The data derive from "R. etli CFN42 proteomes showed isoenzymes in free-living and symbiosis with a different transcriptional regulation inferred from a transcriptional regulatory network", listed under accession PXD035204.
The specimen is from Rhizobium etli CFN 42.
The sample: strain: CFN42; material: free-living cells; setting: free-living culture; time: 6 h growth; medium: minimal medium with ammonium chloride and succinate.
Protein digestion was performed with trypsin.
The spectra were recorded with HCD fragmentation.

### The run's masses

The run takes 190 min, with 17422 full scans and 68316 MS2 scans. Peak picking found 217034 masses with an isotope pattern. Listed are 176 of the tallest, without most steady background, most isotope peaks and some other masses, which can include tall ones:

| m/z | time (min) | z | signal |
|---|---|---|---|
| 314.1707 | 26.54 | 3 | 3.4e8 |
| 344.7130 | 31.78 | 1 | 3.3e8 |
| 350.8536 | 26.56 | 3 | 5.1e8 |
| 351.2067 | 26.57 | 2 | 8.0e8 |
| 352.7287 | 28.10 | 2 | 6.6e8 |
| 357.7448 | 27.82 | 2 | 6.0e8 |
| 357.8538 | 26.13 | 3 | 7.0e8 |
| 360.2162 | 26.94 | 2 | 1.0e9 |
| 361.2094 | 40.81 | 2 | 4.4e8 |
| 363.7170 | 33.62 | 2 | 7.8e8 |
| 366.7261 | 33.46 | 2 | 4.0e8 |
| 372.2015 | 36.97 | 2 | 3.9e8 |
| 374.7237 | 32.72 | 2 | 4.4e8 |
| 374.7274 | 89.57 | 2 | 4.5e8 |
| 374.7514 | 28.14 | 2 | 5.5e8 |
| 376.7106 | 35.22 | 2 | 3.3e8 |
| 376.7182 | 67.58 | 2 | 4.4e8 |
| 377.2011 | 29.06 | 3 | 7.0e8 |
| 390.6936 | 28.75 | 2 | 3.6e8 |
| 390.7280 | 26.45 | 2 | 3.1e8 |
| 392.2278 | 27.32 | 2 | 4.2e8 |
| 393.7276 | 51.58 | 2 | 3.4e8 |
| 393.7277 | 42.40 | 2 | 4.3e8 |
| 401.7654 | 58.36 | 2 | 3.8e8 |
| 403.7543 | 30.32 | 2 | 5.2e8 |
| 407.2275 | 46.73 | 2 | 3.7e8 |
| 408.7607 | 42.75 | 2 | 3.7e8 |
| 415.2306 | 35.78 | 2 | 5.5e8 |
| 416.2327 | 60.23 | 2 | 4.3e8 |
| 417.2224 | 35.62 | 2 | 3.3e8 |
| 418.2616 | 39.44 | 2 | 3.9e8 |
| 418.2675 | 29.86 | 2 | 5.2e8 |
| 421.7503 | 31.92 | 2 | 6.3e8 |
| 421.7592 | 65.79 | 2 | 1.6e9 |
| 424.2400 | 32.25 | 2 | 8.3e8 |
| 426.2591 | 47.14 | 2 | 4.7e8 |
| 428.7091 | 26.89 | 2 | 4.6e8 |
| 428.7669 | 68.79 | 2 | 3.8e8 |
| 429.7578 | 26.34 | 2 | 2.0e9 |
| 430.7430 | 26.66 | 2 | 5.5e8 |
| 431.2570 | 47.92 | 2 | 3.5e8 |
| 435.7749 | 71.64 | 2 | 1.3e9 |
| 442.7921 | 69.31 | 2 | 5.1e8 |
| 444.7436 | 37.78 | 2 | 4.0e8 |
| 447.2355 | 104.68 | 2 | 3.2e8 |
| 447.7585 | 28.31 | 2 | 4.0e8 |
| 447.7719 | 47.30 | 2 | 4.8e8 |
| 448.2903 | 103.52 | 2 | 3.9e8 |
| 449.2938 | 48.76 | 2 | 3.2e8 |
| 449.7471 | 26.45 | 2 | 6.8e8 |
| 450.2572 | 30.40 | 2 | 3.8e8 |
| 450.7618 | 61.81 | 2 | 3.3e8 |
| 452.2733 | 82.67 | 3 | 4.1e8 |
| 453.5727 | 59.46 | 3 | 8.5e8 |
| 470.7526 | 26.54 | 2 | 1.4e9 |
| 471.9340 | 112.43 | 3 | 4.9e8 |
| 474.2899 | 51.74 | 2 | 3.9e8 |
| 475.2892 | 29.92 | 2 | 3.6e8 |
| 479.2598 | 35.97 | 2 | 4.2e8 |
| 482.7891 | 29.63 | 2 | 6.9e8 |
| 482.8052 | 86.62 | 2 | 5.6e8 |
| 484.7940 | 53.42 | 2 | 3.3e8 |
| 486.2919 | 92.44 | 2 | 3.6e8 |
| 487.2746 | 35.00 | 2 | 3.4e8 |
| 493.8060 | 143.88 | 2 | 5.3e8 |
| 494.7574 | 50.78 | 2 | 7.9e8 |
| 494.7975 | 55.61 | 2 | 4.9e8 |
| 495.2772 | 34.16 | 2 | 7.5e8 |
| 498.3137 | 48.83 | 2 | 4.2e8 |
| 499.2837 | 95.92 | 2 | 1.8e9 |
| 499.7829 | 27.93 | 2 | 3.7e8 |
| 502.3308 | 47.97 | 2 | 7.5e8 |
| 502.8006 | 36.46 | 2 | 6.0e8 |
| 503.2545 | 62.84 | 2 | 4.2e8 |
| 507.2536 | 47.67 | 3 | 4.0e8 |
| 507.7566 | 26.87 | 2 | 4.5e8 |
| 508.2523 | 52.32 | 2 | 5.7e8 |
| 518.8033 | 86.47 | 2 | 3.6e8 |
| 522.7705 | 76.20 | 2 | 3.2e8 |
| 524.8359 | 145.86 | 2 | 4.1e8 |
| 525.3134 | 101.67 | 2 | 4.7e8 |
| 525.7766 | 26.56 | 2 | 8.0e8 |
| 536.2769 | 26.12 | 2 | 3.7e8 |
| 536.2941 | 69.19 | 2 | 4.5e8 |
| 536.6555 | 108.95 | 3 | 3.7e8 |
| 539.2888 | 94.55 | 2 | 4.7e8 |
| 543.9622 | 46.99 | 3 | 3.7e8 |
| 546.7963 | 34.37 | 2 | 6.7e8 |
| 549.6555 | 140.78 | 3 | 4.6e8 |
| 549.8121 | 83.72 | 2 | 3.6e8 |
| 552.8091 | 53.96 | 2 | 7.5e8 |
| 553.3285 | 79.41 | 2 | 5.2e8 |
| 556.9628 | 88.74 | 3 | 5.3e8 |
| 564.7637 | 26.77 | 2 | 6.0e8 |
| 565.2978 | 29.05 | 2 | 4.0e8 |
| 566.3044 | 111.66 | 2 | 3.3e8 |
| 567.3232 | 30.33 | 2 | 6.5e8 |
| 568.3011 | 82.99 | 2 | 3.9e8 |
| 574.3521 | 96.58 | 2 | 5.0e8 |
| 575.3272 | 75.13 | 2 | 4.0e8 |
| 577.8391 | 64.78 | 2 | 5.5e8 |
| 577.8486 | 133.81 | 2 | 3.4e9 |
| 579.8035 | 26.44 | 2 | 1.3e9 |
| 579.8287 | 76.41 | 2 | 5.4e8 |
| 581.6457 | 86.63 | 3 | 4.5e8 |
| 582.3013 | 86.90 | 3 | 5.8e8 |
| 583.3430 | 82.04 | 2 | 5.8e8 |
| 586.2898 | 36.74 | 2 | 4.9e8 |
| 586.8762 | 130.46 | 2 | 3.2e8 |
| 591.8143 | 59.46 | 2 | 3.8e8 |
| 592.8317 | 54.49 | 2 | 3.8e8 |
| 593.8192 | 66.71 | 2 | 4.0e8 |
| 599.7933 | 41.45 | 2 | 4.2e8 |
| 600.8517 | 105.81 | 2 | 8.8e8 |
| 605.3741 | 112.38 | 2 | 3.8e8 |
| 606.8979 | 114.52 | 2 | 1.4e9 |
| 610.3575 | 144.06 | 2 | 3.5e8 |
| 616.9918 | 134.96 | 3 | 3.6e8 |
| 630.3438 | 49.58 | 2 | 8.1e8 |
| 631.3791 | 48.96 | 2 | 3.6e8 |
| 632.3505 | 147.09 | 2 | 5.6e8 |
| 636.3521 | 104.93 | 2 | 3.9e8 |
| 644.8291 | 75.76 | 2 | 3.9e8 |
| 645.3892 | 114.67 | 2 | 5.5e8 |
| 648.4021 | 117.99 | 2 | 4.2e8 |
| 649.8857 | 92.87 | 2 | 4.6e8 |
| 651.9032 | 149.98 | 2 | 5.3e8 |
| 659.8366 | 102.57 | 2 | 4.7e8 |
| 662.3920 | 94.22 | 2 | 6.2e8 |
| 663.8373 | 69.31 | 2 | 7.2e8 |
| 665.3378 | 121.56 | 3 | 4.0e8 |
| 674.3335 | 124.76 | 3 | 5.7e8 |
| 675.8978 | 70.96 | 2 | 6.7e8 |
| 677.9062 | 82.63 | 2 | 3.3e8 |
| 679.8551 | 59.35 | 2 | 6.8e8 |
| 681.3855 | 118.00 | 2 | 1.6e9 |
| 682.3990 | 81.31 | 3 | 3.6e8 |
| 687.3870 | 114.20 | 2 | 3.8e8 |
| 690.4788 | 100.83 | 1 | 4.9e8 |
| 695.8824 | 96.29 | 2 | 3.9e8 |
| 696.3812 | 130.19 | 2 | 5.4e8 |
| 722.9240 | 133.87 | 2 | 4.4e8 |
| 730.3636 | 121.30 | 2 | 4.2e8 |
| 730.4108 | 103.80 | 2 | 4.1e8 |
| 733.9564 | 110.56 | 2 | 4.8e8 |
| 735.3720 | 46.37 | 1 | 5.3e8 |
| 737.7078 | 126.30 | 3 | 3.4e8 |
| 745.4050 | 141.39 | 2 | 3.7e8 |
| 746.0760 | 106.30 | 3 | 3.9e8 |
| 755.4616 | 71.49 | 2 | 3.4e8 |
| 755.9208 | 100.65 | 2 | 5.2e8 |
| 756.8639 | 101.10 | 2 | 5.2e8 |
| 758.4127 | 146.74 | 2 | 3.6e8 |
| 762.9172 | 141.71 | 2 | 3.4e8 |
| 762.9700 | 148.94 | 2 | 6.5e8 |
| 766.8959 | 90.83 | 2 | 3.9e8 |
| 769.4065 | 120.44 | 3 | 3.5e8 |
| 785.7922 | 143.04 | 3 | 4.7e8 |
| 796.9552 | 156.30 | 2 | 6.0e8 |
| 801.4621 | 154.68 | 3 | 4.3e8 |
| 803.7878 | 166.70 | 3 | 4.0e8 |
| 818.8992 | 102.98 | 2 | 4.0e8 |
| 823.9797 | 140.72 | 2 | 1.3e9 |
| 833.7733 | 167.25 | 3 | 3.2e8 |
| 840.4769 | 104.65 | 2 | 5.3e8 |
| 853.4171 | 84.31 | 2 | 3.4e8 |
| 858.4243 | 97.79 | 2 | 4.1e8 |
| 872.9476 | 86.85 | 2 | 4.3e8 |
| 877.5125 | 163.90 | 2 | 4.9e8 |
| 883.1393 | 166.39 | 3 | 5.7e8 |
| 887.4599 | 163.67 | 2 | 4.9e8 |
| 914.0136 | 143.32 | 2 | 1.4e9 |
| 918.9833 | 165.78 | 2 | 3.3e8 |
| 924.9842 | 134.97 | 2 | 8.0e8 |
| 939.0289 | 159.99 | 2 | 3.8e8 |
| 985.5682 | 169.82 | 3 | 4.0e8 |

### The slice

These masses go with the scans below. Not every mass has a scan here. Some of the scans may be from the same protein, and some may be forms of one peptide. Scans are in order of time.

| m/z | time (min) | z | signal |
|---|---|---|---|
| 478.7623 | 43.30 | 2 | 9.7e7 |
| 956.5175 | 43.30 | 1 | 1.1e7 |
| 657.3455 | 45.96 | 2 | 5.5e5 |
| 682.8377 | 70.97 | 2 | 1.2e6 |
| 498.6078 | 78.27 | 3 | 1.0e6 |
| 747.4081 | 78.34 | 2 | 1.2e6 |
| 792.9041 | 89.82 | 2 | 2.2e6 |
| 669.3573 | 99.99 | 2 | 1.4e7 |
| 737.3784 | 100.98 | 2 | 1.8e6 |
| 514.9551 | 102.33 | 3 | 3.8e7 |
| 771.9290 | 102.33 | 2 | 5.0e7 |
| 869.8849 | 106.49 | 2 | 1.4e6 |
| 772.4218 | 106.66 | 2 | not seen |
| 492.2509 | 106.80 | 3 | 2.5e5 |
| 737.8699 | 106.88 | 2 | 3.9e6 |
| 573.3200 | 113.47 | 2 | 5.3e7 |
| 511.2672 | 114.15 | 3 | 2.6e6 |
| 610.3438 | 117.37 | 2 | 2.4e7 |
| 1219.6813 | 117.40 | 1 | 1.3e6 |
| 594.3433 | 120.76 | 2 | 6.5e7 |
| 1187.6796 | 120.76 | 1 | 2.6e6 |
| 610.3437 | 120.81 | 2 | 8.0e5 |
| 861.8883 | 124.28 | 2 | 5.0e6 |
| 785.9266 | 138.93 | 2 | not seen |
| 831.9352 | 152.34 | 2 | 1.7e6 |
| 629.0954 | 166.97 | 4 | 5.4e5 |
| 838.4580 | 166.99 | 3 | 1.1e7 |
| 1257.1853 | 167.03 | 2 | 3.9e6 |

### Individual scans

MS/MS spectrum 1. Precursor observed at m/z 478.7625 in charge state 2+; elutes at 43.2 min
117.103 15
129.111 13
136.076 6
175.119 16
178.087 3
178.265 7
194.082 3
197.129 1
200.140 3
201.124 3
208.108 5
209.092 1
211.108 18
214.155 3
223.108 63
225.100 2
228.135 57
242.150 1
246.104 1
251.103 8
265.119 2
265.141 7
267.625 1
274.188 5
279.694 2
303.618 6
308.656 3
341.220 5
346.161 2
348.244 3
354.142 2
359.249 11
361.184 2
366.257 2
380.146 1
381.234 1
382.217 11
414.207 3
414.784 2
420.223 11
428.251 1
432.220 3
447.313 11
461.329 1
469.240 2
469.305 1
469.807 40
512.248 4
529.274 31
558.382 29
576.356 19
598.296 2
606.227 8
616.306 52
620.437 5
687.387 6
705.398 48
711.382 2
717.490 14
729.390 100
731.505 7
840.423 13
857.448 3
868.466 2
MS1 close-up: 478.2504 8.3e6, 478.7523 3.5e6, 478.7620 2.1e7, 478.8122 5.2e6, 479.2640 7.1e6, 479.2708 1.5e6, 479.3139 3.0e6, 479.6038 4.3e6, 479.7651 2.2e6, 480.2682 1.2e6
First choice: VQISPAGER, 99%
Fragment matches:
y1: 175.119
a2: 200.140
int. IS: 201.124
b2-17: 211.108
int. QI-28: 214.155
b2: 228.135
int. QI: 242.150
y5^2+: 265.141
y6^2+: 308.656
b3: 341.220
y3: 361.184
y4-18: 414.207
y8-18^2+: 420.223
b4: 428.251
y4: 432.220
y5-17: 512.248
y5: 529.274
y6-18: 598.296
y6: 616.306
y7-18: 711.382
y7: 729.390
y8-17: 840.423
y8: 857.448

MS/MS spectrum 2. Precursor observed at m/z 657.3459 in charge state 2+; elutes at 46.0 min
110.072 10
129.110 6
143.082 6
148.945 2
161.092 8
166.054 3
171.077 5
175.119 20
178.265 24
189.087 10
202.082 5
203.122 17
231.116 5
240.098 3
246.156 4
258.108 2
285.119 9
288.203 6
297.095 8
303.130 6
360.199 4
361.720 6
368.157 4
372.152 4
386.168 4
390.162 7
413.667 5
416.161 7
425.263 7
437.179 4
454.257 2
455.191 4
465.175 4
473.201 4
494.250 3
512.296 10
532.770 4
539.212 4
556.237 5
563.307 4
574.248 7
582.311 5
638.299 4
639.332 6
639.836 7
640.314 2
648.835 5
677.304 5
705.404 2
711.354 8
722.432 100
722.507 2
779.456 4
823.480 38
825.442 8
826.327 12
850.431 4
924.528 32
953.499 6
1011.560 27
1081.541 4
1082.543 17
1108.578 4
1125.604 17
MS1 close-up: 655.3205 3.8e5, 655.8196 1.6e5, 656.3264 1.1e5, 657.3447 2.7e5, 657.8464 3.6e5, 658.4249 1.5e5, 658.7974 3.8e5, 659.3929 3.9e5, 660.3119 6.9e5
First choice: STNSTTPLSHIR, 99%
Fragment matches:
imm. H: 110.072
a2: 161.092
b2-18: 171.077
y1: 175.119
b2: 189.087
int. NS: 202.082
b3-18: 285.119
y2: 288.203
b3: 303.130
y6^2+: 361.720
b4-18: 372.152
b4: 390.162
y3: 425.263
y8-17^2+: 454.257
b5-18: 473.201
y4: 512.296
y10^2+: 563.307
b6-18: 574.248
prec-17^2+: 648.835
y6-17: 705.404
y6: 722.432
y7: 823.480
y8: 924.528
y9: 1011.560
y10-17: 1108.578
y10: 1125.604

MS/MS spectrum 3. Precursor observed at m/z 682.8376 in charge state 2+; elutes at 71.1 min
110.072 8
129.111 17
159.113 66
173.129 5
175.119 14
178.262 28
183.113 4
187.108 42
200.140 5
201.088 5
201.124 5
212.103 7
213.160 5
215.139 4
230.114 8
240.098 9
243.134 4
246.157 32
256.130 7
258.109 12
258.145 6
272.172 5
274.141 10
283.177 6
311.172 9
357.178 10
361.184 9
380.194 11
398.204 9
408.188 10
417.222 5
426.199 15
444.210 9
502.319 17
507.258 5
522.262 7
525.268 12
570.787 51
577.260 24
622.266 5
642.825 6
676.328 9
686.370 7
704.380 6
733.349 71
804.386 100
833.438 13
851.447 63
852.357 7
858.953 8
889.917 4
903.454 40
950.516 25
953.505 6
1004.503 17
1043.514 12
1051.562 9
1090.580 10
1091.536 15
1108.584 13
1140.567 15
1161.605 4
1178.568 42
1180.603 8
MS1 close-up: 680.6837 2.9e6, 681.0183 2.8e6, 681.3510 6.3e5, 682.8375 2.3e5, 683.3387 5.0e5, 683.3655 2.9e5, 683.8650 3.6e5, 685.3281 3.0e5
First choice: SVSSTVAGVTDDAR, 99%
Fragment matches:
a2: 159.113
int. TV-28: 173.129
y1: 175.119
int. TV-18: 183.113
b2: 187.108
int. TV: 201.124
y2: 246.157
b3-18: 256.130
int. GVT: 258.145
b3: 274.141
y3: 361.184
b5-18: 444.210
y5: 577.260
y6: 676.328
y7: 733.349
y8: 804.386
y9: 903.454
y11: 1091.536
y12: 1178.568

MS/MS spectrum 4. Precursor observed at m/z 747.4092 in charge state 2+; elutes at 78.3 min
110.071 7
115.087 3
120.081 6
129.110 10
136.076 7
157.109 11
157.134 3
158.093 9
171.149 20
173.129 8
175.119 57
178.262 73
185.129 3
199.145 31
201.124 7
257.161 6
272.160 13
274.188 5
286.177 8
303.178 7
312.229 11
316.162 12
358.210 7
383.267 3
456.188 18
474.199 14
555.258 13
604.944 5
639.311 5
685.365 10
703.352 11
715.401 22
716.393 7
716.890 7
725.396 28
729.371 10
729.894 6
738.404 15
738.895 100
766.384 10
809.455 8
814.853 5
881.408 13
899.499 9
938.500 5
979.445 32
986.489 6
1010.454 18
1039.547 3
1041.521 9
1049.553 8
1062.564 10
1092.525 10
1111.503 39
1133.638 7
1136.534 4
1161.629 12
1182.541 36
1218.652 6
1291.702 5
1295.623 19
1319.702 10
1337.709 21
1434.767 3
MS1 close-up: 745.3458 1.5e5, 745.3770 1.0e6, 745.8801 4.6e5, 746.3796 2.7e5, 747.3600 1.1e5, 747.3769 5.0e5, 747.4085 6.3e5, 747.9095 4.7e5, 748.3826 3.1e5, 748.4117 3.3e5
First choice: RGIQTELTYVGTR, 99%
Fragment matches:
imm. Y: 136.076
y1-18: 157.109
y1-17: 158.093
y1: 175.119
y3-17: 316.162
b6: 685.365
prec-18^2+: 738.404
prec-17^2+: 738.895
y7: 809.455
b8: 899.499
y8: 938.500
y9: 1039.547
b9: 1062.564
a10: 1133.638
b10: 1161.629
b11: 1218.652
a12: 1291.702
b12: 1319.702
y12: 1337.709

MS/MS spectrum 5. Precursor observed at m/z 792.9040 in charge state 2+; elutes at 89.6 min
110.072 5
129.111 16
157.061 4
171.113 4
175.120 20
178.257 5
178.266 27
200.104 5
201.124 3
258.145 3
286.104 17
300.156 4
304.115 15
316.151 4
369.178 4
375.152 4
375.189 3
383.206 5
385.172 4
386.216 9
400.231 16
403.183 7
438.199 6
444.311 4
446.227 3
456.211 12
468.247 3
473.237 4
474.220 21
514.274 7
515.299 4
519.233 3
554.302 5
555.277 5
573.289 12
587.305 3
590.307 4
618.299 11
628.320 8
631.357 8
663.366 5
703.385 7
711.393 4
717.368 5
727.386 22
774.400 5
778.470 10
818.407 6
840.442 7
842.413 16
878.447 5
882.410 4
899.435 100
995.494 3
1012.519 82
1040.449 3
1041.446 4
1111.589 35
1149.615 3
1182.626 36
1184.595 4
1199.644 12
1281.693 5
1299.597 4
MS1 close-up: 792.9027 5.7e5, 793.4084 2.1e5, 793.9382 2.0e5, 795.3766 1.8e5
First choice: SSQ(+0.98)VAVLGDVNNPQR, 99%
Fragment matches:
b2-18: 157.061
int. VA: 171.113
y1: 175.120
b3-18: 286.104
int. Q(+0.98)VA: 300.156
b3: 304.115
int. SQ(+0.98)V: 316.151
a4: 375.189
y3-17: 383.206
b4-18: 385.172
y3: 400.231
b4: 403.183
a5: 446.227
b5-18: 456.211
b5: 474.220
y4: 514.274
b6-18: 555.277
b6: 573.289
y5: 628.320
y6: 727.386
y7: 842.413
y8-17: 882.410
y8: 899.435
y9-17: 995.494
y9: 1012.519
y10: 1111.589
y11: 1182.626
y12: 1281.693

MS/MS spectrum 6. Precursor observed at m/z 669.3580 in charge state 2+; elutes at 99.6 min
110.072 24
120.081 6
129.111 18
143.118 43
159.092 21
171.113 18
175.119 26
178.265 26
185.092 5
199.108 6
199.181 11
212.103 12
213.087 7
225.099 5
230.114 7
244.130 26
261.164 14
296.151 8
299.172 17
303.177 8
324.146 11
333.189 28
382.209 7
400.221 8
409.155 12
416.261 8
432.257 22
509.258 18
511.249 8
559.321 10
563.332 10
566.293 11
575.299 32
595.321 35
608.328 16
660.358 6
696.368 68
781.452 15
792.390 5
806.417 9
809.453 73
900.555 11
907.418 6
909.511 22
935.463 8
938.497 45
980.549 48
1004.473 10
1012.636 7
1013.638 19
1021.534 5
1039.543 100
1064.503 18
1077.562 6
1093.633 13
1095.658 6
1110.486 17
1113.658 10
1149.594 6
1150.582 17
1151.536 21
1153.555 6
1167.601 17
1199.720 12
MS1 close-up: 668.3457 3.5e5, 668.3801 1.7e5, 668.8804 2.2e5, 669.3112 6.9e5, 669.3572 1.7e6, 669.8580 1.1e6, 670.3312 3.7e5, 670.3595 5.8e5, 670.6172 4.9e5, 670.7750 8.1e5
Compared with scan 4, the neutral mass is about 156.10 Da lighter. Recurring here: that scan's y1, y7, y8 and y9.
First choice: GIQTELTYVGTR, 99%
Fragment matches:
a2: 143.118
b2: 171.113
y1: 175.119
int. QT-18: 212.103
int. QT: 230.114
b3: 299.172
y3: 333.189
b4-18: 382.209
b4: 400.221
y4: 432.257
b5-18: 511.249
y10-18^2+: 575.299
y5: 595.321
prec-18^2+: 660.358
y6: 696.368
y7: 809.453
y8: 938.497
y9-18: 1021.534
y9: 1039.543
y10-18: 1149.594
y10-17: 1150.582
y10: 1167.601

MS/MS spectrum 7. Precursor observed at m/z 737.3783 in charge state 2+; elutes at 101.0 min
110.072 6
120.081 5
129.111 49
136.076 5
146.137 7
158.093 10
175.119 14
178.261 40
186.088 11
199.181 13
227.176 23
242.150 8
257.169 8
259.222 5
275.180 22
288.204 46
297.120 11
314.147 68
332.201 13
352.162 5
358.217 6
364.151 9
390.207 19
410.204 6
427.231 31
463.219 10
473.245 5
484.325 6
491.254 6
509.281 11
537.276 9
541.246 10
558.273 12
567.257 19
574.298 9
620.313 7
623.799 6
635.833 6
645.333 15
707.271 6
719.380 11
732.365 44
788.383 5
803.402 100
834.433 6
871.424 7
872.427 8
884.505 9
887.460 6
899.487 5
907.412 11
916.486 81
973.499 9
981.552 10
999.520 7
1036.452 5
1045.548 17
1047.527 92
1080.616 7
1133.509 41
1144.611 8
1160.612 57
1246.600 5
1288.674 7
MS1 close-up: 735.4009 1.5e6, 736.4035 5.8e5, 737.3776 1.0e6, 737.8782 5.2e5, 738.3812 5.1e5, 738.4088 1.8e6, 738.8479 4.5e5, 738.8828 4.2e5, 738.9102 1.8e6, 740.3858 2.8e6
First choice: NAQLMIASANGDLR, 99%
Fragment matches:
a2: 158.093
y1: 175.119
b2: 186.088
int. QL: 242.150
y2: 288.204
b3-17: 297.120
b3: 314.147
int. LMI: 358.217
b4-17: 410.204
b4: 427.231
b5-17: 541.246
b5: 558.273
y5: 574.298
y12-18^2+: 635.833
y6: 645.333
y7: 732.365
y8: 803.402
y9: 916.486
y10: 1047.527
y11: 1160.612
y12: 1288.674

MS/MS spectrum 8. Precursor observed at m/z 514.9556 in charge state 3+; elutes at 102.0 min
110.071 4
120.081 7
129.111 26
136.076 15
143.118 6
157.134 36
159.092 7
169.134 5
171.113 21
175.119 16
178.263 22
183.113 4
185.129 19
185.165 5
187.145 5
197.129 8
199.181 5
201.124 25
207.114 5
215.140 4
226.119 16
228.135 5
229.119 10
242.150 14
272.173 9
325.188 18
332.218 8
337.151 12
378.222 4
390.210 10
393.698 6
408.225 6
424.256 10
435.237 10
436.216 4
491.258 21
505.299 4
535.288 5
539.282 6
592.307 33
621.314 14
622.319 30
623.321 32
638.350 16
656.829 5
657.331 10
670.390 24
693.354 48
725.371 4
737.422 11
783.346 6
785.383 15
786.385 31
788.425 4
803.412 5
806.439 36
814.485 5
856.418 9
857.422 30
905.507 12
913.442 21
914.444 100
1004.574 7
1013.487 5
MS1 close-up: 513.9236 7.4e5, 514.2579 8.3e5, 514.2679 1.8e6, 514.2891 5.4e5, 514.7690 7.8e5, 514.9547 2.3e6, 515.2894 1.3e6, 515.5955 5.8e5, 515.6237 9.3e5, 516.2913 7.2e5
First choice: AIEPQVVITTTTNR, 99%
Fragment matches:
a2: 157.134
y1: 175.119
b2: 185.129
int. PQV: 325.188
y3: 390.210
int. PQVV: 424.256
y4: 491.258
b5: 539.282
y5: 592.307
b6: 638.350
y6: 693.354
b7: 737.422
y7-18: 788.425
y7: 806.439
y8: 905.507
y9: 1004.574

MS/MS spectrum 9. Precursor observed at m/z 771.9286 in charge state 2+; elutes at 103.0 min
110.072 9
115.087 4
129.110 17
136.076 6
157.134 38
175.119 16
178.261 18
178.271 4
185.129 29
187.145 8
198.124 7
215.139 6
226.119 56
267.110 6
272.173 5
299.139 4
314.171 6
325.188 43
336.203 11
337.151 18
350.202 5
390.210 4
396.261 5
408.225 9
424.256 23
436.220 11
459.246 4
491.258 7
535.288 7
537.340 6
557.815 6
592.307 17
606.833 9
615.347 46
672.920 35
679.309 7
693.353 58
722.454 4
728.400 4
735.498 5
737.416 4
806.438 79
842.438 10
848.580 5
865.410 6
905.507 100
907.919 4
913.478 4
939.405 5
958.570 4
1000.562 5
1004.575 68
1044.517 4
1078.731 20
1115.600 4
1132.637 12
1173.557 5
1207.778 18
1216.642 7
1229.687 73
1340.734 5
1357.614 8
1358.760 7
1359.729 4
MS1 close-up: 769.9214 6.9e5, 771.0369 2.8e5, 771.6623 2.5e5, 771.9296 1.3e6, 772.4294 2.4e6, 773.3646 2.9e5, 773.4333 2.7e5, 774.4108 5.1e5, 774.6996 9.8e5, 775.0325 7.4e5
The same neutral mass as scan 8, at another charge. Recurring here: that scan's y1, y3, y4, y5, y6, y7, y8 and y9.
First choice: AIEPQVVITTTTNR, 99%
Fragment matches:
a2: 157.134
y1: 175.119
b2: 185.129
int. IT-28: 187.145
int. PQ-28: 198.124
int. IT: 215.139
int. PQ: 226.119
b3: 314.171
int. PQV: 325.188
y3: 390.210
int. PQVV: 424.256
y4: 491.258
int. PQVVI: 537.340
y10-18^2+: 557.815
y5: 592.307
y11-17^2+: 606.833
y11^2+: 615.347
y6: 693.353
b7: 737.416
y7: 806.438
y8: 905.507
y9: 1004.575
y10-17: 1115.600
y10: 1132.637
y11: 1229.687

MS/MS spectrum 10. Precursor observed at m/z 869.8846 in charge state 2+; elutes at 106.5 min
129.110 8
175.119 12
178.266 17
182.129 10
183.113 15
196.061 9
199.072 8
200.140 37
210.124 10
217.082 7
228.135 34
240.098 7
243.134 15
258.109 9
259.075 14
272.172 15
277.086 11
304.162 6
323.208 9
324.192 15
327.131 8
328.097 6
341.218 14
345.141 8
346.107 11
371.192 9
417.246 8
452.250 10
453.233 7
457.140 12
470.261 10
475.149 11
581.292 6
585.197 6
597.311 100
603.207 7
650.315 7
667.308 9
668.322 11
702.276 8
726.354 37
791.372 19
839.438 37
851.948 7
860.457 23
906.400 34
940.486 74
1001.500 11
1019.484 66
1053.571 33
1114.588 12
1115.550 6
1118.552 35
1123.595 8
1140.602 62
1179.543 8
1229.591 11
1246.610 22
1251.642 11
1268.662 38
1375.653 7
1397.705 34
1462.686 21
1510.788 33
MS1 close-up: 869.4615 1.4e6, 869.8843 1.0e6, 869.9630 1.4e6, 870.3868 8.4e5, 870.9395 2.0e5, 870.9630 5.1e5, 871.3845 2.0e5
First choice: EM(+15.99)SEQVLDNMEIER, 99%
Fragment matches:
y1: 175.119
b2-18: 259.075
b2: 277.086
y2: 304.162
int. SEQ-18: 327.131
int. SEQ: 345.141
b3-18: 346.107
y3: 417.246
b4-18: 475.149
b5-18: 603.207
b6-18: 702.276
y6: 791.372
y7: 906.400
y8: 1019.484
y9: 1118.552
y10-17: 1229.591
y10: 1246.610
y11: 1375.653
y12: 1462.686
Probably mixed in: QVLEQSLTLEPNNPR, charge 2, m/z 869.46; its peaks: b2 228.135, y2 272.172, b3 341.218, b4 470.261, y5 597.311, y6 726.354, y7 839.438, y8 940.486, y9 1053.571, y10 1140.602, y11 1268.662, y12 1397.705, y13 1510.788

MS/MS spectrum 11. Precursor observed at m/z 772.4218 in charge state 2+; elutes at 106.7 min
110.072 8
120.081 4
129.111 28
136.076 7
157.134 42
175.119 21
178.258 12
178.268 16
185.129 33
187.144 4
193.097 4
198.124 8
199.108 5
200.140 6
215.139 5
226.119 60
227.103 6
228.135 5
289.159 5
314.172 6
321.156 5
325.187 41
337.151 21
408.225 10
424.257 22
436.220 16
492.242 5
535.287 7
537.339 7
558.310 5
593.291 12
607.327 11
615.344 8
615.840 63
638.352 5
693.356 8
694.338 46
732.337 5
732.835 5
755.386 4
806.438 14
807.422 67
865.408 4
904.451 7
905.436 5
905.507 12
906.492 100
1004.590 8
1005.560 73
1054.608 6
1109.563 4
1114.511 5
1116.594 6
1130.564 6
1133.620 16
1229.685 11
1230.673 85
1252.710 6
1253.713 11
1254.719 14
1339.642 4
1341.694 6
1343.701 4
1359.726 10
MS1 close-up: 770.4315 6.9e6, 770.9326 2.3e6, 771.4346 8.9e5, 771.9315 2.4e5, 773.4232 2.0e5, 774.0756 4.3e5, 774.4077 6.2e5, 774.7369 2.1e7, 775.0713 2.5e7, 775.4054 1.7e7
Against scan 8, the neutral mass is about 0.98 Da heavier. Shared peaks include that scan's b2, b6 and y1. Moved by the same mass: scan 8's y4 to 492.242, y5 to 593.291, y6 to 694.338, y7 to 807.422, y8 to 906.492.
First choice: AIEPQVVITTTTN(+0.98)R, 85%
Fragment matches:
a2: 157.134
y1: 175.119
b2: 185.129
int. IT-28: 187.144
int. PQ-28: 198.124
int. EP-28: 199.108
int. QV-28: 200.140
int. IT: 215.139
int. PQ: 226.119
int. EP: 227.103
int. QV: 228.135
b3: 314.172
int. PQV: 325.187
int. PQVV: 424.257
y4: 492.242
int. PQVVI: 537.339
y10-18^2+: 558.310
y5: 593.291
y11-17^2+: 607.327
y11^2+: 615.840
b6: 638.352
y6: 694.338
y7: 807.422
y8: 906.492
y9: 1005.560
y10-17: 1116.594
y10: 1133.620
y11: 1230.673
y12-18: 1341.694
y12: 1359.726

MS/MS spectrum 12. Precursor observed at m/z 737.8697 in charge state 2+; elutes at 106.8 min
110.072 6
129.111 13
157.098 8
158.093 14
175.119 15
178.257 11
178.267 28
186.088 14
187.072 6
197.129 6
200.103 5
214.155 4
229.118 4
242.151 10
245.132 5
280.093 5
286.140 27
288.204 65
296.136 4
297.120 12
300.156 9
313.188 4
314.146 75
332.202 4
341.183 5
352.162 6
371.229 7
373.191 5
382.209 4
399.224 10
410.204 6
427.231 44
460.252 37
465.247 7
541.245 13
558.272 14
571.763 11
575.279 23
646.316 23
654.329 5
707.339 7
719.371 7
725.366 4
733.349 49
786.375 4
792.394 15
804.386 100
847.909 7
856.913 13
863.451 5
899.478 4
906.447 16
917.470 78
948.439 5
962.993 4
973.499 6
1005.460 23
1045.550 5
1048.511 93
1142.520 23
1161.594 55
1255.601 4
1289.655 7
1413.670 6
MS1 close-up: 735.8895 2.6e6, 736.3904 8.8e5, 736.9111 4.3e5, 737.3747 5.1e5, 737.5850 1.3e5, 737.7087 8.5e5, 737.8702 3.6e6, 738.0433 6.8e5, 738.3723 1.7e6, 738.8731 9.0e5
Compared with scan 7, the neutral mass is about 0.98 Da heavier. Recurring here: that scan's b2, b3, b4, b5, y1 and y2. Shifted by that mass: that scan's y5 to 575.279, y6 to 646.316, y7 to 733.349, y8 to 804.386, y9 to 917.470.
First choice: NAQLMIASAN(+0.98)GDLR, 99%
Fragment matches:
a2: 158.093
y1: 175.119
b2: 186.088
int. AN(+0.98): 187.072
int. AQ: 200.103
int. QL-28: 214.155
int. DL: 229.118
int. QL: 242.151
int. LM: 245.132
int. GDL: 286.140
y2: 288.204
b3-18: 296.136
b3-17: 297.120
int. AQL: 313.188
b3: 314.146
int. QLM: 373.191
b4-17: 410.204
b4: 427.231
y4: 460.252
b5-17: 541.245
b5: 558.272
y5: 575.279
y6: 646.316
b6-17: 654.329
b7-17: 725.366
y7: 733.349
y8-18: 786.375
y8: 804.386
y9: 917.470
y10: 1048.511
y11: 1161.594
y12: 1289.655

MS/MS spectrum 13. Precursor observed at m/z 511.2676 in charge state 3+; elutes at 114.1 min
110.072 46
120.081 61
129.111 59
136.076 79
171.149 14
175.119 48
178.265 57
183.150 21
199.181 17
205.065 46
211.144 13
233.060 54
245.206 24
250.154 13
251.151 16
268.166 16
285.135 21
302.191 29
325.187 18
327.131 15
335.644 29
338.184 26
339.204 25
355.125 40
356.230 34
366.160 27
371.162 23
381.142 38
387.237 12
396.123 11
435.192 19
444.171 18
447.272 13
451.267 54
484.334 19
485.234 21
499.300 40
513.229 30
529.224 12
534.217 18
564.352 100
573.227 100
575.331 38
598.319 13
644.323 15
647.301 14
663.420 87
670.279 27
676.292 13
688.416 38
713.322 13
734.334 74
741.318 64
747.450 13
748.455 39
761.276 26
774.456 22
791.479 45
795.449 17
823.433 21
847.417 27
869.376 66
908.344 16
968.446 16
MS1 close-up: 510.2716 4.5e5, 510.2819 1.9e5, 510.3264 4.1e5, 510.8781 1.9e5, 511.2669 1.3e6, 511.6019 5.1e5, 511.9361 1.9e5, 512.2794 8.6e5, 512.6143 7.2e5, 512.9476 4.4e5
First choice: DDRADPAQVLLYR, 99%
Fragment matches:
imm. Y: 136.076
y1: 175.119
b6-17^2+: 327.131
b6^2+: 335.644
y2: 338.184
b7^2+: 371.162
b8^2+: 435.192
y3: 451.267
y4: 564.352
b5: 573.227
y5: 663.420
b6: 670.279
a7: 713.322
b7: 741.318
y6-17: 774.456
y6: 791.479
b8: 869.376
b9: 968.446

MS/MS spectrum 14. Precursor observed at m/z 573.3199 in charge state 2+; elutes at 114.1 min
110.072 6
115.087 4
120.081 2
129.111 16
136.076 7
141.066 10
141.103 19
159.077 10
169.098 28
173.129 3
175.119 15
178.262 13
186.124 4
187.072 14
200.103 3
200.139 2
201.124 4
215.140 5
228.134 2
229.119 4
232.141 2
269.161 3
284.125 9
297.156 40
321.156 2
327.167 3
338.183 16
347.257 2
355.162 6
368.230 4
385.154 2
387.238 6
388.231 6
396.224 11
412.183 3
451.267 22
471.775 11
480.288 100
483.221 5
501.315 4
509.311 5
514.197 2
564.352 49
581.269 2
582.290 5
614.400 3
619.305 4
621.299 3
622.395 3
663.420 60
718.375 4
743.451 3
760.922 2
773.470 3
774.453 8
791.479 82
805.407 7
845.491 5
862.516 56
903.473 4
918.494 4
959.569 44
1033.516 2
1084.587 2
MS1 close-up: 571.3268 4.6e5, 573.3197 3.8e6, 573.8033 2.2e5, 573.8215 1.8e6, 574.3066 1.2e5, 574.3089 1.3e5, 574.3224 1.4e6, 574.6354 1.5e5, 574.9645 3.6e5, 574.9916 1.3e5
Relative to scan 13, the neutral mass is about 386.16 Da lighter. Shared peaks include scan 13's y1, y2, y3, y4, y5 and y6. Shifted by that mass: scan 13's b5 to 187.072 (b2 here), b6 to 284.125 (b3 here), b7 to 355.162 (b4 here), b8 to 483.221 (b5 here), b9 to 582.290 (b6 here).
First choice: ADPAQVLLYR, 99%
Fragment matches:
imm. Y: 136.076
int. PA-28: 141.103
a2: 159.077
int. PA: 169.098
y1: 175.119
b2: 187.072
int. AQ: 200.103
int. QV-28: 200.139
int. QV: 228.134
b3: 284.125
int. PAQ: 297.156
y2-17: 321.156
a4: 327.167
y2: 338.183
b4: 355.162
int. PAQV: 396.224
int. DPAQ: 412.183
y3: 451.267
y8-17^2+: 471.775
y8^2+: 480.288
b5: 483.221
int. PAQVL: 509.311
y4: 564.352
b6: 582.290
int. PAQVLL: 622.395
y5: 663.420
y6-17: 774.453
y6: 791.479
y7-17: 845.491
y7: 862.516
y8: 959.569

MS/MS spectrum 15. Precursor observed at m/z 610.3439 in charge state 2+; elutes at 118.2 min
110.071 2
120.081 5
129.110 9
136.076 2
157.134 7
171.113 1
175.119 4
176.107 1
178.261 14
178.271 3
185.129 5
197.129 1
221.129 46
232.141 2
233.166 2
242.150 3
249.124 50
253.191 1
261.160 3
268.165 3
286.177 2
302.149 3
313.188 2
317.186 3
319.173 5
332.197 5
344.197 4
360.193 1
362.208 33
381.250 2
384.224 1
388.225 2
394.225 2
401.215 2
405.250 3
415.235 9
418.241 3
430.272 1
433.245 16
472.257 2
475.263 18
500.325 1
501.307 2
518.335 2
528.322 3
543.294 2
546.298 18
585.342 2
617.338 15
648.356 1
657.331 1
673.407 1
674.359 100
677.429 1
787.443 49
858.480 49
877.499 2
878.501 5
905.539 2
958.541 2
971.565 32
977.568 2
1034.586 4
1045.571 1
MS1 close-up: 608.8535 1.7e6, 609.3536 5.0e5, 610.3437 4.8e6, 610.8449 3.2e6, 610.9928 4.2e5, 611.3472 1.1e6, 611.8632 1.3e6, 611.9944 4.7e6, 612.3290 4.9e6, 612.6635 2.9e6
First choice: TFLALGAAGVSGR, 99%
Fragment matches:
imm. F: 120.081
int. LA-28: 157.134
int. LG: 171.113
y1: 175.119
int. LA: 185.129
a2: 221.129
y2: 232.141
int. FL-28: 233.166
int. ALG: 242.150
b2: 249.124
int. FL: 261.160
y3-17: 302.149
int. ALGA: 313.188
y3: 319.173
int. FLA: 332.197
b3-18: 344.197
b3: 362.208
y9^2+: 394.225
y4-17: 401.215
a4: 405.250
b4-18: 415.235
y4: 418.241
b4: 433.245
y5: 475.263
b5-18: 528.322
y6: 546.298
b6-18: 585.342
y7: 617.338
y8-17: 657.331
y8: 674.359
y9: 787.443
y10: 858.480
y11: 971.565
b12: 1045.571

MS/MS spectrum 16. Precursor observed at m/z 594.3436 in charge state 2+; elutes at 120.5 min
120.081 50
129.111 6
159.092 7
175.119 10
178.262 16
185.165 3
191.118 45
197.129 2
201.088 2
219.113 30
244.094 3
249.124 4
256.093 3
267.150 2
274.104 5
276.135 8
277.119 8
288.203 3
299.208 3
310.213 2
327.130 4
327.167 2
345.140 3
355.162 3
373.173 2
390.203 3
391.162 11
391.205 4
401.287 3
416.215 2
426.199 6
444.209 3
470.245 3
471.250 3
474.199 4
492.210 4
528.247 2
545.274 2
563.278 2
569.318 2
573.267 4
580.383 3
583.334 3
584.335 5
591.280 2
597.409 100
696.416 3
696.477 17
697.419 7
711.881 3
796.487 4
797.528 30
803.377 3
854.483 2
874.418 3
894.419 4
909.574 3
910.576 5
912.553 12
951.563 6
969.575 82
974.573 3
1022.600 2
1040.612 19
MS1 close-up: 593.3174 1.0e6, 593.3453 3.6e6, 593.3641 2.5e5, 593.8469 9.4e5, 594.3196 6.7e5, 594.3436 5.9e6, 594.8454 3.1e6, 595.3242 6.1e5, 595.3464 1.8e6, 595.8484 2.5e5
First choice: FAGDTVPVIIR, 99%
Fragment matches:
imm. F: 120.081
y1: 175.119
a2: 191.118
int. VP: 197.129
b2: 219.113
int. AGD: 244.094
int. GDT-18: 256.093
int. GDT: 274.104
b3: 276.135
y2: 288.203
y5^2+: 299.208
int. PVI: 310.213
int. AGDT: 345.140
int. GDTV: 373.173
b4: 391.162
y3: 401.287
b5-18: 474.199
b5: 492.210
b6-18: 573.267
y5-17: 580.383
b6: 591.280
y5: 597.409
y6: 696.477
y7: 797.528
y8: 912.553
y9-18: 951.563
y9: 969.575
y10-18: 1022.600
y10: 1040.612
Probably mixed in: FELVLLASHR, charge 2, m/z 592.84; its peaks: b2 277.119, b3 390.203, y4 470.245, y5 583.334, y6 696.416

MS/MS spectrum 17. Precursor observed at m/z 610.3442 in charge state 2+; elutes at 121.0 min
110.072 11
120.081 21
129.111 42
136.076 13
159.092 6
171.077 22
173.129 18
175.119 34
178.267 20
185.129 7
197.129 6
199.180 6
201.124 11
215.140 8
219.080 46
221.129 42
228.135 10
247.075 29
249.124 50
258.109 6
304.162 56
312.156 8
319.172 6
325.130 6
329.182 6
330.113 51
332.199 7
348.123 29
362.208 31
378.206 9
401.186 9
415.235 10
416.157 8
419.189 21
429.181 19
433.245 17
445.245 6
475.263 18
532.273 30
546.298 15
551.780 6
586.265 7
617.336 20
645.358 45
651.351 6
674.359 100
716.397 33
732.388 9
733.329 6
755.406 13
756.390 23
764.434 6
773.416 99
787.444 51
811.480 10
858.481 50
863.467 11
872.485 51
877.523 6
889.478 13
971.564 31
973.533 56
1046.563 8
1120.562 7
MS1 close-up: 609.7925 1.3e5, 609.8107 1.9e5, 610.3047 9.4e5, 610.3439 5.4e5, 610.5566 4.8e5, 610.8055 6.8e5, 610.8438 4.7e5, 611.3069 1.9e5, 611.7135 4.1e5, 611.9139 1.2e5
The same precursor as scan 15, but 3 min later. Recurring here: scan 15's y3, y5, y6, y7, y8, y9, y10 and y11.
First choice: TFLALGAAGVSGR, 99%
Fragment matches:
imm. F: 120.081
y1: 175.119
a2: 221.129
int. AGV: 228.135
b2: 249.124
y3: 319.172
int. FLA: 332.199
b3: 362.208
b4-18: 415.235
b4: 433.245
y5: 475.263
y6: 546.298
y7: 617.336
y8: 674.359
y9: 787.444
y10: 858.481
y11: 971.564
Probably mixed in: DYHLGFQSSAVIEQFPAHVHR, charge 4, m/z 610.31; its peaks: b3 416.157, b5 586.265, y6 716.397, b6 733.329, y7 863.467, y9 1120.562

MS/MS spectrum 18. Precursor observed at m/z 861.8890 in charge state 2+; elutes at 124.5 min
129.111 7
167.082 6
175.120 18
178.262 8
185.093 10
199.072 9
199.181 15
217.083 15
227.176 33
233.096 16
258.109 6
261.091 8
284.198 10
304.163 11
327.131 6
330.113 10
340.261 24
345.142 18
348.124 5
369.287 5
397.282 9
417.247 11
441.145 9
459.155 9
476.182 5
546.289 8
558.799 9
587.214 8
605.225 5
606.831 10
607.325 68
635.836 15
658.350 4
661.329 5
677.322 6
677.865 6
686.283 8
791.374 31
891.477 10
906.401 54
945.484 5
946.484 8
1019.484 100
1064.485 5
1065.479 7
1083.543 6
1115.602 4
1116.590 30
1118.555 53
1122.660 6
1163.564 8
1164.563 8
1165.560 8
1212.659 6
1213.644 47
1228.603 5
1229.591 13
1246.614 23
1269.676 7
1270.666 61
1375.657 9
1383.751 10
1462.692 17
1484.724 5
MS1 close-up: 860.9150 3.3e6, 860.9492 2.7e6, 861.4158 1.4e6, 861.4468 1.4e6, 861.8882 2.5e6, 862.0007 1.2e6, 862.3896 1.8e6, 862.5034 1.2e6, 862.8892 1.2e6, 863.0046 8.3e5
Against scan 10, this peptide measures about 15.99 Da lighter. Shared peaks include that scan's y3, y6, y7, y8, y9, y10, y11 and y12. Shifted by that mass: that scan's b2 to 261.091.
First choice: EMSEQVLDNMEIER, 99%
Fragment matches:
y1: 175.120
int. SE-18: 199.072
int. SE: 217.083
a2: 233.096
int. EQ: 258.109
b2: 261.091
y2: 304.163
int. SEQ-18: 327.131
b3-18: 330.113
int. SEQ: 345.142
b3: 348.124
y3: 417.247
b4-18: 459.155
int. MSEQ: 476.182
y4: 546.289
b5-18: 587.214
b5: 605.225
b6-18: 686.283
y6: 791.374
y7: 906.401
y8: 1019.484
y9: 1118.555
y10-18: 1228.603
y10-17: 1229.591
y10: 1246.614
y11: 1375.657
y12: 1462.692

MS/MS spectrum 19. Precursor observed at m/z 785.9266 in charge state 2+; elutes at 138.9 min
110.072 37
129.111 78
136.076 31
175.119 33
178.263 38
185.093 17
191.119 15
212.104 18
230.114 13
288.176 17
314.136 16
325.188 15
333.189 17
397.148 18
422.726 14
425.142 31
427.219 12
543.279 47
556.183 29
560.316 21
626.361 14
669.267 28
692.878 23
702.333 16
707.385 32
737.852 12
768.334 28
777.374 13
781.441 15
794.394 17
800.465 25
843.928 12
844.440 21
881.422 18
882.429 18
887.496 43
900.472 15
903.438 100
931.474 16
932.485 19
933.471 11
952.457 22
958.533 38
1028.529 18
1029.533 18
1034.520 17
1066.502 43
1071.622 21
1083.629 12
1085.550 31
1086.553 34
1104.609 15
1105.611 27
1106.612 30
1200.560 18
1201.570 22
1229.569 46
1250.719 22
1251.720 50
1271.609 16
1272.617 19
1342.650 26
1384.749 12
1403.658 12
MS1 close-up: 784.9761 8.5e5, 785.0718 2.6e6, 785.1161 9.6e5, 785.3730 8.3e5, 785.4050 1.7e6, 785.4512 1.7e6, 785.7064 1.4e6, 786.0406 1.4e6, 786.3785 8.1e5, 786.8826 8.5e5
First choice: SVPSELASGVVEQLR, 90%
Fragment matches:
y1: 175.119
y5-18: 626.361
y13^2+: 692.878
y7: 800.465
y8: 887.496
y9: 958.533
y10: 1071.622
y13: 1384.749

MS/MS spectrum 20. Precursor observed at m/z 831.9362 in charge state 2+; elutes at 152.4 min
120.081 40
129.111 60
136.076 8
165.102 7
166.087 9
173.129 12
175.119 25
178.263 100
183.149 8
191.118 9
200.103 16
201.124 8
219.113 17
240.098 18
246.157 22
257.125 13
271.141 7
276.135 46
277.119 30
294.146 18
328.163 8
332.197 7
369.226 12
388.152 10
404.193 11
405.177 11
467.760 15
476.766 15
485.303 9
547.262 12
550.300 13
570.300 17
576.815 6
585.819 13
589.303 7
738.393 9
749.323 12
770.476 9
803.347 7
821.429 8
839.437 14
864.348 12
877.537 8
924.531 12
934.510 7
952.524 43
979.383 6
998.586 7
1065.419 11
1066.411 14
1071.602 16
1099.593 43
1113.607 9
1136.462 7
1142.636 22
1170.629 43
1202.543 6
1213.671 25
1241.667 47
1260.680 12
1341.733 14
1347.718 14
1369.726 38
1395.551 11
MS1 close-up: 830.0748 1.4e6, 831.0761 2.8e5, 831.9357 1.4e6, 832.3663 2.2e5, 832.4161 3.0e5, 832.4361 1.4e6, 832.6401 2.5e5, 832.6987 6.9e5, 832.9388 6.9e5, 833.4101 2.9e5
First choice: ANLRDPATLFAAQQF, 99%
Fragment matches:
imm. F: 120.081
y1: 166.087
int. FA-28: 191.118
int. AQ: 200.103
int. FA: 219.113
int. QQ: 257.125
int. AAQ: 271.141
y2-18: 276.135
y2-17: 277.119
y2: 294.146
int. AQQ: 328.163
int. LFA: 332.197
y3-18: 404.193
y3-17: 405.177
b9-18^2+: 467.760
b9^2+: 476.766
b10^2+: 550.300
b5: 570.300
b11-18^2+: 576.815
b11^2+: 585.819
b7: 738.393
b8-18: 821.429
b8: 839.437
a9: 924.531
b9-18: 934.510
b9: 952.524
a10: 1071.602
b10: 1099.593
a11: 1142.636
b11: 1170.629
a12: 1213.671
b12: 1241.667
a13: 1341.733
b13: 1369.726

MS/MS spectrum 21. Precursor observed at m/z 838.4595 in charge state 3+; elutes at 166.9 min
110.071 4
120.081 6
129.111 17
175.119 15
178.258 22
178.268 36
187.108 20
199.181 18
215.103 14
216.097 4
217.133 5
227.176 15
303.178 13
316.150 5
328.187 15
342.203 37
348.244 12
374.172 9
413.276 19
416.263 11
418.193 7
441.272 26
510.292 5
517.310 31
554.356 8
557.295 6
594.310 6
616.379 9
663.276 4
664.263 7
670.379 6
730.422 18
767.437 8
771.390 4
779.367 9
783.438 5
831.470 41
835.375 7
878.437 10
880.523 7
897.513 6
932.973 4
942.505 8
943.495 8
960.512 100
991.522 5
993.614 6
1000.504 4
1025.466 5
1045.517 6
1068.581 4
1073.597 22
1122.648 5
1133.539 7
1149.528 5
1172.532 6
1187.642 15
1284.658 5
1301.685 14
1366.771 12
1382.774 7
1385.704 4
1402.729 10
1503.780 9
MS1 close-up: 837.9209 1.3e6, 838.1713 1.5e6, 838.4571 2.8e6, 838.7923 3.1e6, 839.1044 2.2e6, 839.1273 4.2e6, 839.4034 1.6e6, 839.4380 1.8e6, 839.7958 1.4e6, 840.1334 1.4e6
First choice: ILDVISAAGGLTTNNIETNVTLQR, 99%
Fragment matches:
y1: 175.119
int. DV-28: 187.108
a2: 199.181
int. DV: 215.103
int. TN: 216.097
b2: 227.176
y2: 303.178
int. LDV: 328.187
b3: 342.203
a4: 413.276
y3: 416.263
b4: 441.272
y4: 517.310
b5: 554.356
y5: 616.379
y6: 730.422
y7: 831.470
b10: 897.513
y8-18: 942.505
y8-17: 943.495
y8: 960.512
y9: 1073.597
y10: 1187.642
y11-17: 1284.658
y11: 1301.685
y12-17: 1385.704
y12: 1402.729
y13: 1503.780
Probably mixed in: DRNPDAALGDFIADPLPPM(+15.99)DFGR, charge 3, m/z 839.40; its peaks: y7 835.375, b10 1025.466, y9 1045.517, b11 1172.532

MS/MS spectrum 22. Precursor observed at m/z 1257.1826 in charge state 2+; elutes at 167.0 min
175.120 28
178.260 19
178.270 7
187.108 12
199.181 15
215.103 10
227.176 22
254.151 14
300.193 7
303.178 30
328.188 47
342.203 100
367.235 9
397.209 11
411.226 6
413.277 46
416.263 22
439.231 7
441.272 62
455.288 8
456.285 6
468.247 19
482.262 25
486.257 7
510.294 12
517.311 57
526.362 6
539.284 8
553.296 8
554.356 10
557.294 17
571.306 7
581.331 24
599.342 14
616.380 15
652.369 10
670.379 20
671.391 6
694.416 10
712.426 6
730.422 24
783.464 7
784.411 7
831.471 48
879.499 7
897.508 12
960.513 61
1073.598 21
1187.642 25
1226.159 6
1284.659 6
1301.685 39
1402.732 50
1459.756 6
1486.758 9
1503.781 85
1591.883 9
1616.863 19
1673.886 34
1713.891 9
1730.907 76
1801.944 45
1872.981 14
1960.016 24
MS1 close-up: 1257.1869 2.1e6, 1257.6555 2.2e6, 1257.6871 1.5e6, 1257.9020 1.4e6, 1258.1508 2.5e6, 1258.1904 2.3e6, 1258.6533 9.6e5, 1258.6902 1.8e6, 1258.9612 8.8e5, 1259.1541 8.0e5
The same neutral mass as scan 21, in a different charge state and at about the same time. The peaks in common include scan 21's y6, y7, y8, y9, y10, y11, y12 and y13.
First choice: ILDVISAAGGLTTNNIETNVTLQR, 99%
Fragment matches:
y1: 175.120
int. DV-28: 187.108
a2: 199.181
int. DV: 215.103
b2: 227.176
int. VIS: 300.193
y2: 303.178
int. LDV: 328.188
b3: 342.203
a4: 413.277
y3: 416.263
b4: 441.272
y4: 517.311
a5: 526.362
b5: 554.356
y5: 616.380
b7-18: 694.416
b7: 712.426
y6: 730.422
b8: 783.464
y7: 831.471
b10-18: 879.499
b10: 897.508
y8: 960.513
y9: 1073.598
y10: 1187.642
y11-17: 1284.659
y11: 1301.685
y12: 1402.732
y13-17: 1486.758
y13: 1503.781
y14: 1616.863
y15: 1673.886
y16-17: 1713.891
y16: 1730.907
y17: 1801.944
y18: 1872.981
y19: 1960.016

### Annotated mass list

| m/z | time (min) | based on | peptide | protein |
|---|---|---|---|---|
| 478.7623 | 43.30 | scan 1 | VQISPAGER | pssN |
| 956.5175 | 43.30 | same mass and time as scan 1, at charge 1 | VQISPAGER | pssN |
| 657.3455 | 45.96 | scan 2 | STNSTTPLSHIR | lepA |
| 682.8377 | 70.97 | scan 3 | SVSSTVAGVTDDAR | pssN |
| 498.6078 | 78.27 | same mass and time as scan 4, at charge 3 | RGIQTELTYVGTR | lepA |
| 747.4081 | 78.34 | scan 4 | RGIQTELTYVGTR | lepA |
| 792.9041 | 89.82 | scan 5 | SSQ(+0.98)VAVLGDVNNPQR | pssN |
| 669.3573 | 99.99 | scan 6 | GIQTELTYVGTR | lepA |
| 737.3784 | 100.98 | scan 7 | NAQLMIASANGDLR | degPch4 |
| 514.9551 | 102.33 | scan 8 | AIEPQVVITTTTNR | pssN |
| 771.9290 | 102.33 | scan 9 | AIEPQVVITTTTNR | pssN |
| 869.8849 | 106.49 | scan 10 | EM(+15.99)SEQVLDNMEIER | lepA |
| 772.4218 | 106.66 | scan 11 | AIEPQVVITTTTN(+0.98)R | pssN |
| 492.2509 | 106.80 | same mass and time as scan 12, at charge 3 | NAQLMIASAN(+0.98)GDLR | degPch4 |
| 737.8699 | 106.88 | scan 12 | NAQLMIASAN(+0.98)GDLR | degPch4 |
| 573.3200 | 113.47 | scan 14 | ADPAQVLLYR | pssN |
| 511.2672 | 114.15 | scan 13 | DDRADPAQVLLYR | pssN |
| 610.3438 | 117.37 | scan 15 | TFLALGAAGVSGR | pssN |
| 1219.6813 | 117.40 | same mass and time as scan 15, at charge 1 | TFLALGAAGVSGR | pssN |
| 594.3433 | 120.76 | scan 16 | FAGDTVPVIIR | pssN |
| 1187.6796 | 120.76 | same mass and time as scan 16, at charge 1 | FAGDTVPVIIR | pssN |
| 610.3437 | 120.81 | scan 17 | TFLALGAAGVSGR | pssN |
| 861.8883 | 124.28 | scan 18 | EMSEQVLDNMEIER | lepA |
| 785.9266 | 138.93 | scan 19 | SVPSELASGVVEQLR | degPch4 |
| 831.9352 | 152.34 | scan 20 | ANLRDPATLFAAQQF | pssN |
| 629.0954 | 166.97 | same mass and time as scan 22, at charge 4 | ILDVISAAGGLTTNNIETNVTLQR | pssN |
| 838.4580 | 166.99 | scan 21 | ILDVISAAGGLTTNNIETNVTLQR | pssN |
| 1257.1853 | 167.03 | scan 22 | ILDVISAAGGLTTNNIETNVTLQR | pssN |

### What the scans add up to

- Scans 1, 3, 5, 8, 9, 11, 13, 14, 15, 16, 17, 20, 21 and 22: 10 peptides of Exopolysaccharide export protein (pssN, Q2K587). These scans cover residues 167-228, 264-276, 298-310, 327-352 and 379-392 of its 403 residues.
- Scans 2, 4, 6, 10 and 18: 4 peptides of Elongation factor 4 (lepA, Q2KDL5). These scans cover residues 5-16, 46-59 and 439-451 of its 610 residues.
- Scans 7, 12 and 19: 2 peptides of Probable periplasmic serine endoprotease DegP-like (degPch4, Q2K6H2). These scans cover residues 291-305 and 549-562 of its 569 residues.